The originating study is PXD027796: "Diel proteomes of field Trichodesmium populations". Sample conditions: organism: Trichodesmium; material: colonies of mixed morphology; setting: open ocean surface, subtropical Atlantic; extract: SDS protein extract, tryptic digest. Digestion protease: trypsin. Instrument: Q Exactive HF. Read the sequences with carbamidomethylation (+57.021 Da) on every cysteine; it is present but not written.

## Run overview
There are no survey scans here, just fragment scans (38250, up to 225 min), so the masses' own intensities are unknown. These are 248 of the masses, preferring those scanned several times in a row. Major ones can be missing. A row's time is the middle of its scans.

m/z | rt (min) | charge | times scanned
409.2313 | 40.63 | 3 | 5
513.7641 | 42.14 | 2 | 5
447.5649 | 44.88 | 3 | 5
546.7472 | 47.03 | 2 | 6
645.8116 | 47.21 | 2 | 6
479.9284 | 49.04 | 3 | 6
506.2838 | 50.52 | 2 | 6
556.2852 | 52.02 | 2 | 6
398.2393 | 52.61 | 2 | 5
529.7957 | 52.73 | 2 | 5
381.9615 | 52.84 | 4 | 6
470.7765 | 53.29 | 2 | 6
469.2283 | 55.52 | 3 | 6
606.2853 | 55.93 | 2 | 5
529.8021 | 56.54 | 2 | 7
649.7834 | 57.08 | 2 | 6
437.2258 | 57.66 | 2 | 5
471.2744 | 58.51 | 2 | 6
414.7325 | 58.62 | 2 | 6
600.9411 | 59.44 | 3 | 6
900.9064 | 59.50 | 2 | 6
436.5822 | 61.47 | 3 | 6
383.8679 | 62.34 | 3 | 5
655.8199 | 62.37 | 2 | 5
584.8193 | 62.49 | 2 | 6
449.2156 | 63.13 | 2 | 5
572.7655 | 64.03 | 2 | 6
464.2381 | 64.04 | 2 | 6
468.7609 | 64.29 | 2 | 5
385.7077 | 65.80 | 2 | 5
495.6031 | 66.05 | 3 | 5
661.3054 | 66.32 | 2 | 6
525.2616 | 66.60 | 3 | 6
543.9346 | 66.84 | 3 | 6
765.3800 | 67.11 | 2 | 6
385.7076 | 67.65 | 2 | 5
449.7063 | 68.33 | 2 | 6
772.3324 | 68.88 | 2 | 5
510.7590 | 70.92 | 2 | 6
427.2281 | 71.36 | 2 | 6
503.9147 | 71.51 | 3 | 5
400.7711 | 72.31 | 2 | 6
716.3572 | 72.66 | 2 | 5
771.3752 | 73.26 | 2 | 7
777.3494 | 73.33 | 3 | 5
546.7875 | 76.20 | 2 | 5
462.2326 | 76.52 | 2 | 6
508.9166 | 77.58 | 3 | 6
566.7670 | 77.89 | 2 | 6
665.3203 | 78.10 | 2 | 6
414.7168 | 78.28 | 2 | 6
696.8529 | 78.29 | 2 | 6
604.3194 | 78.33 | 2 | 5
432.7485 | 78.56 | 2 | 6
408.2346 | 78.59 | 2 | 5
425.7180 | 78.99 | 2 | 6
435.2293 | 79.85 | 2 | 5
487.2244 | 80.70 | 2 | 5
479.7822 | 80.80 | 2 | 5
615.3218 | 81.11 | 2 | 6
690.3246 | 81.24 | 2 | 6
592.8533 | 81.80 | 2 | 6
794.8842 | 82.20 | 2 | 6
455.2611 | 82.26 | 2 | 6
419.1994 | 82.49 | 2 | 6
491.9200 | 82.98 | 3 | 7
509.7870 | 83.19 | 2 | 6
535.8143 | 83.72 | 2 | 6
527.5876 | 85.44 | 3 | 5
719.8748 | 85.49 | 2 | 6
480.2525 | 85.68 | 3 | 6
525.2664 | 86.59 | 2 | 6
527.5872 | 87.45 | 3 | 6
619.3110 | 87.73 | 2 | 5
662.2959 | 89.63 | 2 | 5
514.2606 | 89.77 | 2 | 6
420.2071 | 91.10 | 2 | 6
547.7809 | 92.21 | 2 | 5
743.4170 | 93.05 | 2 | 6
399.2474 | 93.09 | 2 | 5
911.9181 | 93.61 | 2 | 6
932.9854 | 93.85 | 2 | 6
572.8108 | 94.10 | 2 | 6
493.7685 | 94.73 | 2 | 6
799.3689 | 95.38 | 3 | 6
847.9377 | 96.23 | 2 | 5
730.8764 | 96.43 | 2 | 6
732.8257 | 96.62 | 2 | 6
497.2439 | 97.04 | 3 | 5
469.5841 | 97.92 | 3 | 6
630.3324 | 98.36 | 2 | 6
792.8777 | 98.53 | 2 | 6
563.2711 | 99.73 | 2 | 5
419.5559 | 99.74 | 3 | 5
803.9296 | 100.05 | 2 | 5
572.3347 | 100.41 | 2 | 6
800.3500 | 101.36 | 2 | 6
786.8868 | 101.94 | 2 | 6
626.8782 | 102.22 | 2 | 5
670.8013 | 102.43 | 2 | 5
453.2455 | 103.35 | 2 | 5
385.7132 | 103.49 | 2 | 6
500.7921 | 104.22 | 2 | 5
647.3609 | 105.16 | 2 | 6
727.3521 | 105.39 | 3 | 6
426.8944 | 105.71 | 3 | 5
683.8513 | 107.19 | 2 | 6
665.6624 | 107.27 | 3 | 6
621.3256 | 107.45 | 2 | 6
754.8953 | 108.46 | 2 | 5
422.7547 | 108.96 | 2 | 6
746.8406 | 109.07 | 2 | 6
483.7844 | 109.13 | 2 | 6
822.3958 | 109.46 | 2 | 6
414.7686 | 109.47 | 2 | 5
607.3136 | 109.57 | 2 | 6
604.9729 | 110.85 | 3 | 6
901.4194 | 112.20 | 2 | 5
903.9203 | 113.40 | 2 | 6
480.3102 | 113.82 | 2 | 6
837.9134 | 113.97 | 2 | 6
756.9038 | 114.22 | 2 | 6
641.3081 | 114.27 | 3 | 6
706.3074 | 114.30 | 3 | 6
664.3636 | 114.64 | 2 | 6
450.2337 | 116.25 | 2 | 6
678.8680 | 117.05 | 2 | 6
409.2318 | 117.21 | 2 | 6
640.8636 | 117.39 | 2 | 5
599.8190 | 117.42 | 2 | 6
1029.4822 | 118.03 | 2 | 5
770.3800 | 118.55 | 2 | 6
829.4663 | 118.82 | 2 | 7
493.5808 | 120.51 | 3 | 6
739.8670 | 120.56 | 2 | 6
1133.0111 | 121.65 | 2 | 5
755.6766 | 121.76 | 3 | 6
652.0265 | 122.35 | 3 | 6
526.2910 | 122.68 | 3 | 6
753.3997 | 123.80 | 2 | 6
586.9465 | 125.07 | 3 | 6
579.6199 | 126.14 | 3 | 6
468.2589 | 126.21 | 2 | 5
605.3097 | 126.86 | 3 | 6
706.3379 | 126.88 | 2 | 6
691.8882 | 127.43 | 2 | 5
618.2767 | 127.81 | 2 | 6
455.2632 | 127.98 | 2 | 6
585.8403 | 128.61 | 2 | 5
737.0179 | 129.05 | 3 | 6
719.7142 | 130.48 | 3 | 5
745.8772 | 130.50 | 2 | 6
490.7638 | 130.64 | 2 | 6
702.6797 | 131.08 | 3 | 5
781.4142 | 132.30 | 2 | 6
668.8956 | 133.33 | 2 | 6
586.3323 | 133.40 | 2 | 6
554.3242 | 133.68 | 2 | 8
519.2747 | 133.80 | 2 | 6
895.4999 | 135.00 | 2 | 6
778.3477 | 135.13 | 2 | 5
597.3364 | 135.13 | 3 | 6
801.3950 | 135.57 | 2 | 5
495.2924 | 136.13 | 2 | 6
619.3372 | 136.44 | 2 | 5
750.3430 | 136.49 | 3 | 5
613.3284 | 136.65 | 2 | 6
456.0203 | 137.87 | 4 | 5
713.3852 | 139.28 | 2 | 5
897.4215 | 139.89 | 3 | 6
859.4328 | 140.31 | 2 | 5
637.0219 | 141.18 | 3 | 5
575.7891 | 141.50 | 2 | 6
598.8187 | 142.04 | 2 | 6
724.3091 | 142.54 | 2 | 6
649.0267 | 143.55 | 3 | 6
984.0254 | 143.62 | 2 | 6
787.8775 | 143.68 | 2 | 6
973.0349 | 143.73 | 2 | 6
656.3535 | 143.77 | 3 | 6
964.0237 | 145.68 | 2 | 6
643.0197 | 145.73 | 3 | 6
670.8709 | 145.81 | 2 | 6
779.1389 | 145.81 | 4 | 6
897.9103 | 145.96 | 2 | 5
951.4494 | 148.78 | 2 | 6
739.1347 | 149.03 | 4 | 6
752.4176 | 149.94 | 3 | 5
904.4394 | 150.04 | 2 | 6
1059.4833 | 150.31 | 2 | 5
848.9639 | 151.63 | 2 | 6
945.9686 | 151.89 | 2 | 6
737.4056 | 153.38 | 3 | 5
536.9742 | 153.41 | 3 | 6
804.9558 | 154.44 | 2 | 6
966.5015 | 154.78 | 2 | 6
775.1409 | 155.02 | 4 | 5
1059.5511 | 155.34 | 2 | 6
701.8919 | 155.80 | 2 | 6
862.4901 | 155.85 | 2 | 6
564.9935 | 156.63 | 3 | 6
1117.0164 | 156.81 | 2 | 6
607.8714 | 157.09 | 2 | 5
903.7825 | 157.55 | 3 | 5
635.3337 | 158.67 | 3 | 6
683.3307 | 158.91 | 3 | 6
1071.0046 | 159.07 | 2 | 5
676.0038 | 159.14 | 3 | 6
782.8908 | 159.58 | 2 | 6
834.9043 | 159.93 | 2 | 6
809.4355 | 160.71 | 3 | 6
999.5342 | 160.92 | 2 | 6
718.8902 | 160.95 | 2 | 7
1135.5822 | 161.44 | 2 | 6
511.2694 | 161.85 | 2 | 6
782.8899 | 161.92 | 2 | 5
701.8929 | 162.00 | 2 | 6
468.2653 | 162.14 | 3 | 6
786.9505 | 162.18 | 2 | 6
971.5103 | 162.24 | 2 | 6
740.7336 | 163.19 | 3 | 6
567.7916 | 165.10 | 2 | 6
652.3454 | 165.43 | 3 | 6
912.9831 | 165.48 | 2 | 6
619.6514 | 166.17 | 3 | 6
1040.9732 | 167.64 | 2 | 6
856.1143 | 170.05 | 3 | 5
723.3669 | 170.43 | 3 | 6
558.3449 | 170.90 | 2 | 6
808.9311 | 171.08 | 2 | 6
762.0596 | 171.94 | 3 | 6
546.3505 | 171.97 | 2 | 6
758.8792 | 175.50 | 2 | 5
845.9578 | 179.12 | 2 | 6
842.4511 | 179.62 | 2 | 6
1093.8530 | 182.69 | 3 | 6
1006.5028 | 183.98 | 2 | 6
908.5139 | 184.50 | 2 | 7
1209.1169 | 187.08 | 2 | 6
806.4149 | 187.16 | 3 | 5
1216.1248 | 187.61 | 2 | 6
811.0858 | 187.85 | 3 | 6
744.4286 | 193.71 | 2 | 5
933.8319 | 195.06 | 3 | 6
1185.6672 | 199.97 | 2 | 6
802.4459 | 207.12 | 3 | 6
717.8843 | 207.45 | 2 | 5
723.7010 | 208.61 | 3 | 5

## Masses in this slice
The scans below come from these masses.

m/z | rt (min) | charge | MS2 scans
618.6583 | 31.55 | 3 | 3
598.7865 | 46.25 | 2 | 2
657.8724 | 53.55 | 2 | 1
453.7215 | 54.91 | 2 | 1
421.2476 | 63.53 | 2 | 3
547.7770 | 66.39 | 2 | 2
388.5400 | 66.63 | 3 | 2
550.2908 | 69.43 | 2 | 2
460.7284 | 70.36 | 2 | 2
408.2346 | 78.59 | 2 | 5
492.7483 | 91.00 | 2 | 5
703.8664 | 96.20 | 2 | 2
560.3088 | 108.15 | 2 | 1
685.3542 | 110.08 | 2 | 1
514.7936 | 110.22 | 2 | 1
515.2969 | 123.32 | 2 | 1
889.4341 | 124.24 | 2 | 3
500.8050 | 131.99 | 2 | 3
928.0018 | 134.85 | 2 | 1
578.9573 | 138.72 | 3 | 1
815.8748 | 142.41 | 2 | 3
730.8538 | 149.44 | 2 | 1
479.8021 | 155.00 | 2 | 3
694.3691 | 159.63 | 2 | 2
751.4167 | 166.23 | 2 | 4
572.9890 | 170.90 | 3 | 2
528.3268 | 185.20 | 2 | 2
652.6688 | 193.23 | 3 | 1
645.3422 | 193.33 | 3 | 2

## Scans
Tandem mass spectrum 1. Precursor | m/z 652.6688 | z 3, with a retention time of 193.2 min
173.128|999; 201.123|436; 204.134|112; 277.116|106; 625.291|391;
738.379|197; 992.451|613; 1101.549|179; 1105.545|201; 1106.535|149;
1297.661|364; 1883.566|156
Annotated peaks:
- 204.134: y2 +GK
- 625.291: y6
- 738.379: y7 +I
- 1101.549: y10 +D[+21.9819]LL
- 1297.661: y12 +PV
- 201.123: b2 +SL
- 992.451: b9
- 1105.545: b10 +L
- 173.128: a2
Plausible peptides:
- SLLDTEPVDLLIGNSYGK plus a sodium ion in place of a proton (+21.982 Da), site not determined	40%

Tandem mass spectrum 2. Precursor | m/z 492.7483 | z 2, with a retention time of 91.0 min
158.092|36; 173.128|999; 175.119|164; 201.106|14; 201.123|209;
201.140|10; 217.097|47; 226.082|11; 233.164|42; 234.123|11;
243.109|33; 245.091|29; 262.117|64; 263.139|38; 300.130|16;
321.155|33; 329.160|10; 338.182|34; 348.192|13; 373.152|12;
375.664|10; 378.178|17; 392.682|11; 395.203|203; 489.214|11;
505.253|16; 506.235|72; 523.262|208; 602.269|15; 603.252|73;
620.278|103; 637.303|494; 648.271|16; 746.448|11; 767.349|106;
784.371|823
Annotated peaks:
- 175.119: y1 +R
- 338.182: y2 +Y
- 395.203: y3 +G
- 523.262: y4 +Q
- 637.303: y5 +N
- 784.371: y6 +F
- 201.123: b2 +SL
- 348.192: b3 +F
- 158.092: y1-NH3
- 321.155: y2-NH3
- 378.178: y3-NH3
- 505.253: y4-H2O
- 506.235: y4-NH3
- 620.278: y5-NH3
- 767.349: y6-NH3
- 173.128: a2
- 234.123: internal FN-CO
- 243.109: internal NQ
- 262.117: internal FN
- 300.130: internal NQG
Plausible peptides:
- SLFNQGYR	99%

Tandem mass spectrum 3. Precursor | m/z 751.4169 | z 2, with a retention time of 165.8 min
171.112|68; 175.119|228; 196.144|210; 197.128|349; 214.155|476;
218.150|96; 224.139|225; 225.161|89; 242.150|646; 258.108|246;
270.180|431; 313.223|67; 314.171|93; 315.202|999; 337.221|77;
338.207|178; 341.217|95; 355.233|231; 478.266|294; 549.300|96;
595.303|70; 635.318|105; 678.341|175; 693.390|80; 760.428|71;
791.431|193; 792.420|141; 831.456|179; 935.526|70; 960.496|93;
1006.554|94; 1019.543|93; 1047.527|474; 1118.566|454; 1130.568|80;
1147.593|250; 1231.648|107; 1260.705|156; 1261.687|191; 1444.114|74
Annotated peaks: nothing assigned
Plausible peptides: unknown

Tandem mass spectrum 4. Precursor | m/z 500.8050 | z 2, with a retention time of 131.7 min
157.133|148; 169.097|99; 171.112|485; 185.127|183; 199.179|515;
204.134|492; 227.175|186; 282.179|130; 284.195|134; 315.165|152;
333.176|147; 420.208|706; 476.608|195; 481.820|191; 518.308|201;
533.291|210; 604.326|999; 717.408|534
Annotated peaks:
- 204.134: y2 +GK
- 420.208: y4 +TD
- 533.291: y5 +L
- 604.326: y6 +A
- 717.408: y7 +I
- 171.112: b2 +GI
- 284.195: b3 +L
- 157.133: internal IA-CO
- 185.127: internal IA
- 199.179: internal IL-CO
- 227.175: internal IL
Plausible peptides:
- GILIALTDGK	99%

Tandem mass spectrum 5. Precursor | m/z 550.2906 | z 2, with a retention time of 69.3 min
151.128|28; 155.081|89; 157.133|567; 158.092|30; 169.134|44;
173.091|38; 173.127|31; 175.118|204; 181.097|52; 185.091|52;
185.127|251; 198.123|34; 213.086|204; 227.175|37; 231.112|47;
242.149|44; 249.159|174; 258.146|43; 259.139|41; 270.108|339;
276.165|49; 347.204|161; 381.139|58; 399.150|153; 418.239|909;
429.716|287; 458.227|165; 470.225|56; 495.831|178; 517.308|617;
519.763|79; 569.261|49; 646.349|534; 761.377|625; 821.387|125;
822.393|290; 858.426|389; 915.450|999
Annotated peaks:
- 175.118: y1 +R
- 276.165: y2 +T
- 347.204: y3 +A
- 418.239: y4 +A
- 517.308: y5 +V
- 646.349: y6 +E
- 761.377: y7 +D
- 858.426: y8 +P
- 429.716: y8++
- 915.450: y9 +G
- 458.227: y9++
- 185.127: b2 +AL
- 242.149: b3 +G
- 158.092: y1-NH3
- 259.139: y2-NH3
- 157.133: a2
- 155.081: internal GP
- 173.091: internal AT
- 185.091: internal PD-CO
- 213.086: internal PD
- 270.108: internal GPD
- 399.150: internal GPDE
Plausible peptides:
- ALGPDEVAATR	99%

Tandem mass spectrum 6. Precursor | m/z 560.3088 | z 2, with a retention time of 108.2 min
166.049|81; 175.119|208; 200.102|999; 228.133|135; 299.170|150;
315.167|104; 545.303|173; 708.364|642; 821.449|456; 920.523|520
Annotated peaks:
- 175.119: y1 +R
- 545.303: y5
- 708.364: y6 +Y
- 821.449: y7 +L
- 920.523: y8 +V
- 200.102: b2 +AQ
- 299.170: b3 +V
- 228.133: internal QV
Plausible peptides:
- AQVLYGLAER	99%

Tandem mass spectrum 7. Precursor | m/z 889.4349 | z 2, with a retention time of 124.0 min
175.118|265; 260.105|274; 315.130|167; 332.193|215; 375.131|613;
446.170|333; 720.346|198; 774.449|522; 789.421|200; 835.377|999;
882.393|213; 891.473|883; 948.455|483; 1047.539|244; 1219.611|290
Annotated peaks:
- 332.193: y3 +QGK
- 720.346: y7
- 835.377: y8 +N[+0.9840]
- 948.455: y9 +I
- 1047.539: y10 +V
- 1219.611: y12 +TA
- 260.105: b2 +MQ
- 375.131: b3 +D
- 446.170: b4 +A
- 315.130: internal QDA
Plausible peptides:
- MQDAITAVIN[+0.9840]SSDVQGK	98%

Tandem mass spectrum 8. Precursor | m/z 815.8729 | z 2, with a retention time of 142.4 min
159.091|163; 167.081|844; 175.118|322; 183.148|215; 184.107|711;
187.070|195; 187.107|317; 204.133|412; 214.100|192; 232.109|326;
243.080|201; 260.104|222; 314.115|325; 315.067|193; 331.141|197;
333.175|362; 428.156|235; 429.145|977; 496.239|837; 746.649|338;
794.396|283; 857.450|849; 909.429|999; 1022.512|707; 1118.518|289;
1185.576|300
Annotated peaks:
- 204.133: y2 +GK
- 333.175: y3 +E
- 496.239: y4 +Y
- 794.396: y7 +ANL
- 909.429: y8 +D
- 1022.512: y9 +L
- 1185.576: y10 +Y
- 260.104: b2 +QM
- 331.141: b3 +A
- 187.107: y2-NH3
- 243.080: b2-NH3
- 314.115: b3-NH3
- 428.156: b4-H2O
- 429.145: b4-NH3
- 232.109: a2
- 187.070: internal AD
Plausible peptides:
- QMADYLDANLYEGK	99%

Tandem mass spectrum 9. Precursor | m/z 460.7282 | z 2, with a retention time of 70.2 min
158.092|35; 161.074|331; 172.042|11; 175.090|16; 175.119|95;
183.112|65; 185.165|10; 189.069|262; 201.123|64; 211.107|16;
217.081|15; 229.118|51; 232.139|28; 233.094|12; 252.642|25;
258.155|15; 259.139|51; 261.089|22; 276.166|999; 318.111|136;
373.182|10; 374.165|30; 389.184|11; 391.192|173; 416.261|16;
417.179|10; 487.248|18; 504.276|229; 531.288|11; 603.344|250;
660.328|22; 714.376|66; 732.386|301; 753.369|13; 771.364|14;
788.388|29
Annotated peaks: nothing assigned
Plausible peptides: no reliable match

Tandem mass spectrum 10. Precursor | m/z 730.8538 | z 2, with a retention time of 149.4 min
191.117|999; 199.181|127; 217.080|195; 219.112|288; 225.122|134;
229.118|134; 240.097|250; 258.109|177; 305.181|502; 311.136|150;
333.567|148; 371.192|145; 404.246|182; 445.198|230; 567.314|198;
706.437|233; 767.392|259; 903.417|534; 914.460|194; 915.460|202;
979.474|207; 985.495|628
Annotated peaks:
- 305.181: y3 +GTK
- 404.246: y4 +V
- 567.314: y5 +Y
- 767.392: y7 +AE
- 914.460: y8 +F
- 985.495: y9 +A
- 219.112: b2 +AF
- 191.117: a2
- 240.097: internal EQ-H2O
- 258.109: internal EQ
- 915.460: y8 iso1
Plausible peptides:
- AFEQAFAEYVGTK	99%

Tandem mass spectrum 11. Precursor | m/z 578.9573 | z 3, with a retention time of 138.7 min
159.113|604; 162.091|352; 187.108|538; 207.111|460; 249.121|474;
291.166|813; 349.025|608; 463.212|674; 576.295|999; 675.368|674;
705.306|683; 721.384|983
Annotated peaks:
- 291.166: y3 +GSK
- 463.212: y5 +GD
- 576.295: y6 +L
- 675.368: y7 +V
- 705.306: b6
Plausible peptides:
- IPYDTDVQQVLGDGSK	85%

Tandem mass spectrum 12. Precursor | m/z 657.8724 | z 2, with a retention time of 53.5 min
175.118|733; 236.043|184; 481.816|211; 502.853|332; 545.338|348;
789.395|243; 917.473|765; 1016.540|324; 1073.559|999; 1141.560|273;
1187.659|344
Annotated peaks:
- 175.118: y1 +R
- 545.338: y4 +ELK
- 789.395: y6 +ED
- 917.473: y7 +Q
- 1016.540: y8 +V
- 1073.559: y9 +G
Plausible peptides:
- KLGVQEDELKR	99%

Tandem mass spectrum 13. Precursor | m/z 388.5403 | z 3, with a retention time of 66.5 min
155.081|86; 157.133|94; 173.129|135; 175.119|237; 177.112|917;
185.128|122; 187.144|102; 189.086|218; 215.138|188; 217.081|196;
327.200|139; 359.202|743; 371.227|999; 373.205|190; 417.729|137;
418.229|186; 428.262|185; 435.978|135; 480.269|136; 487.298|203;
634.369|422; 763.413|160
Annotated peaks:
- 175.119: y1 +R
- 359.202: y3 +PS
- 487.298: y4 +K
- 634.369: y5 +F
- 763.413: y6 +E
- 417.729: y7++ +A
- 217.081: b2 +SE
- 373.205: y6-H2O++
- 189.086: a2
- 157.133: internal IA-CO
- 185.128: internal IA
Plausible peptides:
- SEIAEFKPSR	99%

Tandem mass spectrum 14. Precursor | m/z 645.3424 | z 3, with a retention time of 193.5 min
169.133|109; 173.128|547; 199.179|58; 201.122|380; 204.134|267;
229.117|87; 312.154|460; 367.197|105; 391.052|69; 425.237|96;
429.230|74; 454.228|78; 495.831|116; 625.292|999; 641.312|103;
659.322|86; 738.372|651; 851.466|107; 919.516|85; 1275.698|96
Annotated peaks:
- 204.134: y2 +GK
- 367.197: y3 +Y
- 454.228: y4 +S
- 625.292: y6 +GN
- 738.372: y7 +I
- 851.466: y8 +L
- 1275.698: y12
- 201.122: b2 +SL
- 429.230: b4 +LD
- 659.322: b6 +TE
- 641.312: b6-H2O
- 173.128: a2
- 229.117: internal LD
- 312.154: internal PVD
- 425.237: internal PVDL
Plausible peptides:
- SLLDTEPVDLLIGNSYGK	99%

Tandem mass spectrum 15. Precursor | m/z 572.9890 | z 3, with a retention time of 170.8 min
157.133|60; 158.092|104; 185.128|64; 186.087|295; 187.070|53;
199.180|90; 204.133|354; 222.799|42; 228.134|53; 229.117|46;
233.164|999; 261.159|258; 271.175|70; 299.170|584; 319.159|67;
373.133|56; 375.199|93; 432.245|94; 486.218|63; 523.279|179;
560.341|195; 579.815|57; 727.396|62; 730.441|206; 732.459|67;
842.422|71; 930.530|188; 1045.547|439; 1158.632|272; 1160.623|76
Annotated peaks:
- 204.133: y2 +GK
- 319.159: y3 +D
- 432.245: y4 +L
- 560.341: y5 +K
- 730.441: y7 +GI
- 930.530: y9 +AE
- 1045.547: y10 +D
- 523.279: y10++
- 1158.632: y11 +I
- 579.815: y11++
- 261.159: b2 +FL
- 375.199: b3 +N
- 233.164: a2
- 157.133: internal AL-CO
- 158.092: internal NA-CO
- 185.128: internal AL
- 186.087: internal NA
- 187.070: internal DA
- 228.134: internal LN
- 229.117: internal ID
- 299.170: internal LNA
- 373.133: internal DAEG
Plausible peptides:
- FLNALIDAEGIKLDGK	99%

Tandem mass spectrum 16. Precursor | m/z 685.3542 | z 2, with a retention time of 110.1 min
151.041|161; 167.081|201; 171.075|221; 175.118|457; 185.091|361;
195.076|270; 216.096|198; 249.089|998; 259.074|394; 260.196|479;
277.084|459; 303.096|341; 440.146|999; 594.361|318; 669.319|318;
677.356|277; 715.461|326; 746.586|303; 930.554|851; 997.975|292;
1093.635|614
Annotated peaks:
- 260.196: y2 +LK
- 715.461: y6
- 930.554: y8 +SQ
- 277.084: b2 +M[+15.9949]E
- 440.146: b3 +Y
- 259.074: b2-H2O
- 249.089: a2
- 216.096: internal SQ
Plausible peptides:
- M[+15.9949]EYSQTQLLLK	90%

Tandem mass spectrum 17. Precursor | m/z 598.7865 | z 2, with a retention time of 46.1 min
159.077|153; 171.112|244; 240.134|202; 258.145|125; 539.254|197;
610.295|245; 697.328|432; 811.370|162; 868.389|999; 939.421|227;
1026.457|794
Annotated peaks:
- 539.254: y4
- 610.295: y5 +A
- 697.328: y6 +S
- 811.370: y7 +N
- 868.389: y8 +G
- 939.421: y9 +A
- 1026.457: y10 +S
- 171.112: b2 +GI
- 258.145: b3 +S
- 240.134: b3-H2O
- 159.077: internal SA
Plausible peptides:
- GISAGNSANSYR	99%

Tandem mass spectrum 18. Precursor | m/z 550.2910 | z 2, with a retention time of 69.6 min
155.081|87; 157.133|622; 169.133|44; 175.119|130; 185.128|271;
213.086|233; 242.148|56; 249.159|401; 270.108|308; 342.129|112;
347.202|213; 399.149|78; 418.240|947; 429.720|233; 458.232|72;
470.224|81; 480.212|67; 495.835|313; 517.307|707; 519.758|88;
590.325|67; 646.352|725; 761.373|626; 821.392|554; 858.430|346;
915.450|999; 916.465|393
Same precursor as scan 5 and at about the same time. Recurring here: that scan's y4, y5, y6, y7, y8, y8++, y9 and y9++.
Annotated peaks:
- 175.119: y1 +R
- 347.202: y3 +AT
- 418.240: y4 +A
- 517.307: y5 +V
- 646.352: y6 +E
- 761.373: y7 +D
- 858.430: y8 +P
- 429.720: y8++
- 915.450: y9 +G
- 458.232: y9++
- 185.128: b2 +AL
- 242.148: b3 +G
- 157.133: a2
- 155.081: internal GP
- 213.086: internal PD
- 270.108: internal GPD
- 342.129: internal PDE
- 399.149: internal GPDE
Plausible peptides:
- ALGPDEVAATR	99%

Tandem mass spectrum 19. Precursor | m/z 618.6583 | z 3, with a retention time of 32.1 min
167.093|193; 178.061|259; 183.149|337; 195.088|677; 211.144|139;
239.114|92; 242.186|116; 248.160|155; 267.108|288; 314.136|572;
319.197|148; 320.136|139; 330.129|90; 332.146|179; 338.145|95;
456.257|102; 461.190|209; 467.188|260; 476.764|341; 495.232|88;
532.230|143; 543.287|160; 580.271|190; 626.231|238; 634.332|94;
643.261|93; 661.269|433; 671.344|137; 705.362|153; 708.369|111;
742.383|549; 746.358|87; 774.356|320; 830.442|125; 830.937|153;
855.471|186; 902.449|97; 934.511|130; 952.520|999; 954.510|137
Annotated peaks:
- 248.160: y2 +TK
- 319.197: y3 +A
- 456.257: y4 +H
- 543.287: y5 +S
- 671.344: y6 +Q
- 742.383: y7 +A
- 855.471: y8 +L
- 952.520: y9 +P
- 476.764: y9++
- 830.442: y15++
- 195.088: b2 +GH
- 332.146: b3 +H
- 461.190: b4 +E
- 532.230: b5 +A
- 661.269: b6 +E
- 774.356: b7 +L
- 902.449: b8 +K
- 934.511: y9-H2O
- 314.136: b3-H2O
- 643.261: b6-H2O
- 167.093: a2
- 746.358: a7
- 183.149: internal PL-CO
- 211.144: internal PL
- 239.114: internal HE-CO
- 242.186: internal LK
- 267.108: internal HE
- 320.136: internal HEA-H2O
- 330.129: internal EAE
- 338.145: internal HEA
- 467.188: internal HEAE
- 634.332: internal PLAQSH
- 830.937: y15++ iso1
Plausible peptides:
- GHHEAELKPLAQSHATK	90%
- GHHEAEIKPLAQSHATK	10%
Leucine and isoleucine cannot be told apart here.

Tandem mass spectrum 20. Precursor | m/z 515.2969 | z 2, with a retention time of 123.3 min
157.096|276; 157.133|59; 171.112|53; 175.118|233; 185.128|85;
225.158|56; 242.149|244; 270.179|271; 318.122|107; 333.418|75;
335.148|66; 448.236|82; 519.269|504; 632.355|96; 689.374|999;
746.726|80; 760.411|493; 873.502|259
Annotated peaks:
- 175.118: y1 +R
- 335.148: y2 +C
- 448.236: y3 +I
- 519.269: y4 +A
- 632.355: y5 +I
- 689.374: y6 +G
- 760.411: y7 +A
- 873.502: y8 +L
- 157.096: b2 +GV
- 270.179: b3 +L
- 318.122: y2-NH3
- 157.133: internal LA-CO
- 171.112: internal GI
- 185.128: internal LA
- 242.149: internal LAG
Plausible peptides:
- GVLAGIAICR	99%

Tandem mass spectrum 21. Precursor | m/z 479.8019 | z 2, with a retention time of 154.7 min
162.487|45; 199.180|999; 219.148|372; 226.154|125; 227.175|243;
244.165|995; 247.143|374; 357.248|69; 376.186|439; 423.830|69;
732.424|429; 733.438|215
Annotated peaks:
- 244.165: y2 +PK
- 357.248: y3 +L
- 732.424: y6 +FVE
- 227.175: b2 +LI
- 226.154: y2-H2O
- 199.180: a2
- 219.148: internal FV-CO
- 247.143: internal FV
- 376.186: internal FVE
Plausible peptides:
- LIFVELPK	90%

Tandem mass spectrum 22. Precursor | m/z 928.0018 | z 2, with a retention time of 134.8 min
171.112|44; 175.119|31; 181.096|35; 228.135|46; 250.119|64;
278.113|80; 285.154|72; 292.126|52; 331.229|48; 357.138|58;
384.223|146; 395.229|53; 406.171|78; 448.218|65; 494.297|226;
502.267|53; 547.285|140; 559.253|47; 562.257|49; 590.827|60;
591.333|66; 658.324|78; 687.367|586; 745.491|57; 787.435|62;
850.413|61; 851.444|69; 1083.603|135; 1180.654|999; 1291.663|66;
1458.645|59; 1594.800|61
Annotated peaks:
- 331.229: y3 +LAK
- 687.367: y7
- 1083.603: y11
- 1180.654: y12 +P
- 590.827: y12++
- 384.223: b4
- 547.285: b5 +Y
- 658.324: b6-NH3
- 851.444: b8-H2O
- 171.112: internal GI
- 228.135: internal IN
- 250.119: internal NY-CO
- 278.113: internal NY
- 285.154: internal GIN
- 292.126: internal YQ
- 357.138: internal PGSD
- 395.229: internal PPTV
- 406.171: internal NYQ
- 448.218: internal GINY
- 494.297: internal PPTVV
- 591.333: y12++ iso1
Plausible peptides:
- VGINYQPPTVVPGSDLAK	90%

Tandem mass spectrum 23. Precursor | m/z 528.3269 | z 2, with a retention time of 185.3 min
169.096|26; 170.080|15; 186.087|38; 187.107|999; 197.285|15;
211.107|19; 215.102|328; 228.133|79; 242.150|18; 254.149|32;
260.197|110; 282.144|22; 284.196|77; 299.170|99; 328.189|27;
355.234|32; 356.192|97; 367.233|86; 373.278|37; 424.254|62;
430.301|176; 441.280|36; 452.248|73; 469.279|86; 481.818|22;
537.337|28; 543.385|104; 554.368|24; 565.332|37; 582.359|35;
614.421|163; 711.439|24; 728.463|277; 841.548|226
Annotated peaks:
- 260.197: y2 +LK
- 373.278: y3 +L
- 430.301: y4 +G
- 543.385: y5 +L
- 614.421: y6 +A
- 728.463: y7 +N
- 841.548: y8 +L
- 215.102: b2 +DV
- 328.189: b3 +L
- 711.439: y7-NH3
- 187.107: a2
- 186.087: internal NA
- 228.133: internal LN
- 242.150: internal ALG
- 284.196: internal LGL
- 299.170: internal LNA
- 355.234: internal ALGL
- 356.192: internal NALG
Plausible peptides:
- DVLNALGLLK	99%

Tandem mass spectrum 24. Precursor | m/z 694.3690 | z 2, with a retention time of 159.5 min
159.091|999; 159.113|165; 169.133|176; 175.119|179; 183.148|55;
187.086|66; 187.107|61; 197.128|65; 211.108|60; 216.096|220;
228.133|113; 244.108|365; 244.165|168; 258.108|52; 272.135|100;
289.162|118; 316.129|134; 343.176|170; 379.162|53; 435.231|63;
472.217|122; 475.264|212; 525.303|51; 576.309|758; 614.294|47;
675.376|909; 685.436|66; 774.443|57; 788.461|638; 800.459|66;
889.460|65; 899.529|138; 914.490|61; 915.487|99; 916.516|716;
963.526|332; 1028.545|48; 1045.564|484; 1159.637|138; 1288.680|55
Annotated peaks:
- 175.119: y1 +R
- 289.162: y2 +N
- 475.264: y4 +SV
- 576.309: y5 +T
- 675.376: y6 +V
- 788.461: y7 +L
- 916.516: y8 +Q
- 1045.564: y9 +E
- 343.176: b3 +VGW
- 472.217: b4 +E
- 272.135: y2-NH3
- 1028.545: y9-NH3
- 159.113: internal SV-CO
- 187.107: internal SV
- 244.108: internal GW
- 258.108: internal EQ
- 316.129: internal WE
- 159.091: immonium W
Plausible peptides:
- VGWEQLVTSVNR	99%

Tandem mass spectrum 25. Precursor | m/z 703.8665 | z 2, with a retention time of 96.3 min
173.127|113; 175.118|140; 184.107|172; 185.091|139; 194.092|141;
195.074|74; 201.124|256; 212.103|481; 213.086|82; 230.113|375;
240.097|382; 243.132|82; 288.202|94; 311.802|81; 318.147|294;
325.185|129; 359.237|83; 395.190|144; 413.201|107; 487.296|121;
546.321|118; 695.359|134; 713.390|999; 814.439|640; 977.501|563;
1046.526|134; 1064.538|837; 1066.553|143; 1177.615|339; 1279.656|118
Annotated peaks:
- 175.118: y1 +R
- 288.202: y2 +I
- 359.237: y3 +A
- 487.296: y4 +Q
- 713.390: y6 +PE
- 814.439: y7 +T
- 977.501: y8 +Y
- 1064.538: y9 +S
- 1177.615: y10 +I
- 230.113: b2 +QT
- 1046.526: y9-H2O
- 212.103: b2-H2O
- 213.086: b2-NH3
- 325.185: b3-H2O
- 413.201: b4-NH3
- 173.127: internal IS-CO
- 201.124: internal IS
Plausible peptides:
- QTISYTPEQAIR	99%

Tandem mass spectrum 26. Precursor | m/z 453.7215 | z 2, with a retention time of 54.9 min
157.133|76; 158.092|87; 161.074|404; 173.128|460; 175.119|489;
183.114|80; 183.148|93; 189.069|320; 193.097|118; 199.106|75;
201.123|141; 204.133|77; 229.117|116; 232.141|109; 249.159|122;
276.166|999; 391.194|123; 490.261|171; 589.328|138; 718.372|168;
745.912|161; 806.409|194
Annotated peaks:
- 175.119: y1 +R
- 276.166: y2 +T
- 391.194: y3 +D
- 490.261: y4 +V
- 589.328: y5 +V
- 718.372: y6 +E
- 189.069: b2 +GM
- 158.092: y1-NH3
- 161.074: a2
- 201.123: internal EV-CO
- 229.117: internal EV
Plausible peptides:
- GMEVVDTR	99%

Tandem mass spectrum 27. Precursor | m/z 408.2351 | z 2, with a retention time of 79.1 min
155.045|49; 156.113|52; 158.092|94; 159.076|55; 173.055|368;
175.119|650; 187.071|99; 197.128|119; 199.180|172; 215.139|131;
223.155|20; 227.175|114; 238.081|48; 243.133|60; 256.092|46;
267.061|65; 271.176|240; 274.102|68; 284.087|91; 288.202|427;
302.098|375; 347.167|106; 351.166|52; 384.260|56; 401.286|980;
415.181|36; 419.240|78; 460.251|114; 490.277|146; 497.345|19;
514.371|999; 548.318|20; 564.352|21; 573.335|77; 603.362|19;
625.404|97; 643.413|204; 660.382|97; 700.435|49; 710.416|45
Annotated peaks: nothing assigned
Plausible peptides: unknown

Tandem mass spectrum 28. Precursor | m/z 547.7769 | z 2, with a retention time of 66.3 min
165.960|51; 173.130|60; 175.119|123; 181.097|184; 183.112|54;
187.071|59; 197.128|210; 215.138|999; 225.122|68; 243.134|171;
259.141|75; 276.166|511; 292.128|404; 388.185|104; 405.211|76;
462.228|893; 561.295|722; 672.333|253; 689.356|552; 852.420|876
Annotated peaks:
- 175.119: y1 +R
- 276.166: y2 +T
- 405.211: y3 +E
- 462.228: y4 +G
- 561.295: y5 +V
- 689.356: y6 +Q
- 852.420: y7 +Y
- 243.134: b2 +EI
- 259.141: y2-NH3
- 225.122: b2-H2O
- 388.185: b3-H2O
- 672.333: b6-H2O
- 215.138: a2
- 187.071: internal GE
- 292.128: internal YQ
Plausible peptides:
- EIYQVGETR	99%

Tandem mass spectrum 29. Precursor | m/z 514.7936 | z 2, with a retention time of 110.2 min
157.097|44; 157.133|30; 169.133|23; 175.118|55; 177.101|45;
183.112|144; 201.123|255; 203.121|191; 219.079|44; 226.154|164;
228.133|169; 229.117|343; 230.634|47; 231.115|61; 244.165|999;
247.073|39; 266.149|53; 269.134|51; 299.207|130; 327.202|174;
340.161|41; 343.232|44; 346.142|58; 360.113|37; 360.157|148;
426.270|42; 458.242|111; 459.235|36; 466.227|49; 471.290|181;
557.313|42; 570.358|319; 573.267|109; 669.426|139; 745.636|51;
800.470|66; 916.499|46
Annotated peaks: nothing assigned
Plausible peptides: unknown

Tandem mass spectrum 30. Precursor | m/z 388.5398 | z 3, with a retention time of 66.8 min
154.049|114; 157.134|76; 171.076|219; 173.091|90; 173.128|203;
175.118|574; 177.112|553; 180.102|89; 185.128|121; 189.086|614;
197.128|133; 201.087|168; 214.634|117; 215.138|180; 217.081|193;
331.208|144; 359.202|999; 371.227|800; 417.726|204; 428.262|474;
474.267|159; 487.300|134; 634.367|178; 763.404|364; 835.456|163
The same precursor as scan 13 and at about the same time. Shared peaks include scan 13's b2, y1, y3, y4, y5, y6 and y7++.
Annotated peaks:
- 175.118: y1 +R
- 359.202: y3 +PS
- 180.102: y3++
- 487.300: y4 +K
- 634.367: y5 +F
- 763.404: y6 +E
- 417.726: y7++ +A
- 474.267: y8++ +I
- 217.081: b2 +SE
- 189.086: a2
- 157.134: internal IA-CO
- 173.091: internal AE-CO
- 185.128: internal IA
- 201.087: internal AE
Plausible peptides:
- SEIAEFKPSR	99%

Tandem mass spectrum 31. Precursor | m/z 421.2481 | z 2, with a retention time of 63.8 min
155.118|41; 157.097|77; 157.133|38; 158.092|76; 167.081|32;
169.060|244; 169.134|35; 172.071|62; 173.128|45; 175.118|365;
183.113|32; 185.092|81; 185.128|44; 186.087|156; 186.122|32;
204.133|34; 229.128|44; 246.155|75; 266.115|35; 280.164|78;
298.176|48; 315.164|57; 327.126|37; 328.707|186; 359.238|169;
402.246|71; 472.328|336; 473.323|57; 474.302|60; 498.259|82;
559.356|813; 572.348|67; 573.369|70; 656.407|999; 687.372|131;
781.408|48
Annotated peaks:
- 175.118: y1 +R
- 246.155: y2 +A
- 359.238: y3 +L
- 472.328: y4 +L
- 559.356: y5 +S
- 656.407: y6 +P
- 328.707: y6++
- 186.087: b2 +AN
- 229.128: y2-NH3
- 169.060: b2-NH3
- 266.115: b3-NH3
- 158.092: a2
- 157.097: internal PS-CO
- 157.133: internal LA-CO
- 167.081: internal PS-H2O
- 185.092: internal PS
- 185.128: internal LA
- 280.164: internal PSL-H2O
- 298.176: internal PSL
Plausible peptides:
- ANPSLLAR	99%

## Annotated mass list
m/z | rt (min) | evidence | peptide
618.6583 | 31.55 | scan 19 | GHHEAELKPLAQSHATK
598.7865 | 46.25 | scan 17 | GISAGNSANSYR
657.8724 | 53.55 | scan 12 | KLGVQEDELKR
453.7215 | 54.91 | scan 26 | GMEVVDTR
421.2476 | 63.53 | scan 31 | ANPSLLAR
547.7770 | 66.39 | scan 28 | EIYQVGETR
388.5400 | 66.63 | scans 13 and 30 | SEIAEFKPSR
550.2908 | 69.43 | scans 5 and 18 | ALGPDEVAATR
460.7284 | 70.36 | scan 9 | not assigned
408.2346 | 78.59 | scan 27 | not assigned
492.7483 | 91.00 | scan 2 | SLFNQGYR
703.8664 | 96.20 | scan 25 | QTISYTPEQAIR
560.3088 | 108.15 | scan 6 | AQVLYGLAER
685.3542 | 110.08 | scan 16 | M[+15.9949]EYSQTQLLLK
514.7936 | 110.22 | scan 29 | not assigned
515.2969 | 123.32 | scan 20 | GVLAGIAICR
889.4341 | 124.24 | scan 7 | MQDAITAVIN[+0.9840]SSDVQGK
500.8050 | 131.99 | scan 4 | GILIALTDGK
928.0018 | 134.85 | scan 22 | VGINYQPPTVVPGSDLAK
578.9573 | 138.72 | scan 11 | IPYDTDVQQVLGDGSK
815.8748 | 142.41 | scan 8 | QMADYLDANLYEGK
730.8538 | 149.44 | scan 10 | AFEQAFAEYVGTK
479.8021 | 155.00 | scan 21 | LIFVELPK
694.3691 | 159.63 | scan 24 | VGWEQLVTSVNR
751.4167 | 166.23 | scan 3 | not assigned
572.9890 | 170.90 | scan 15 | FLNALIDAEGIKLDGK
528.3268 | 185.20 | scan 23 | DVLNALGLLK
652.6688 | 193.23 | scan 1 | SLLDTEPVDLLIGNSYGK plus a sodium ion in place of a proton (+21.982 Da), site not determined (only a guess)
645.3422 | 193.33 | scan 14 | SLLDTEPVDLLIGNSYGK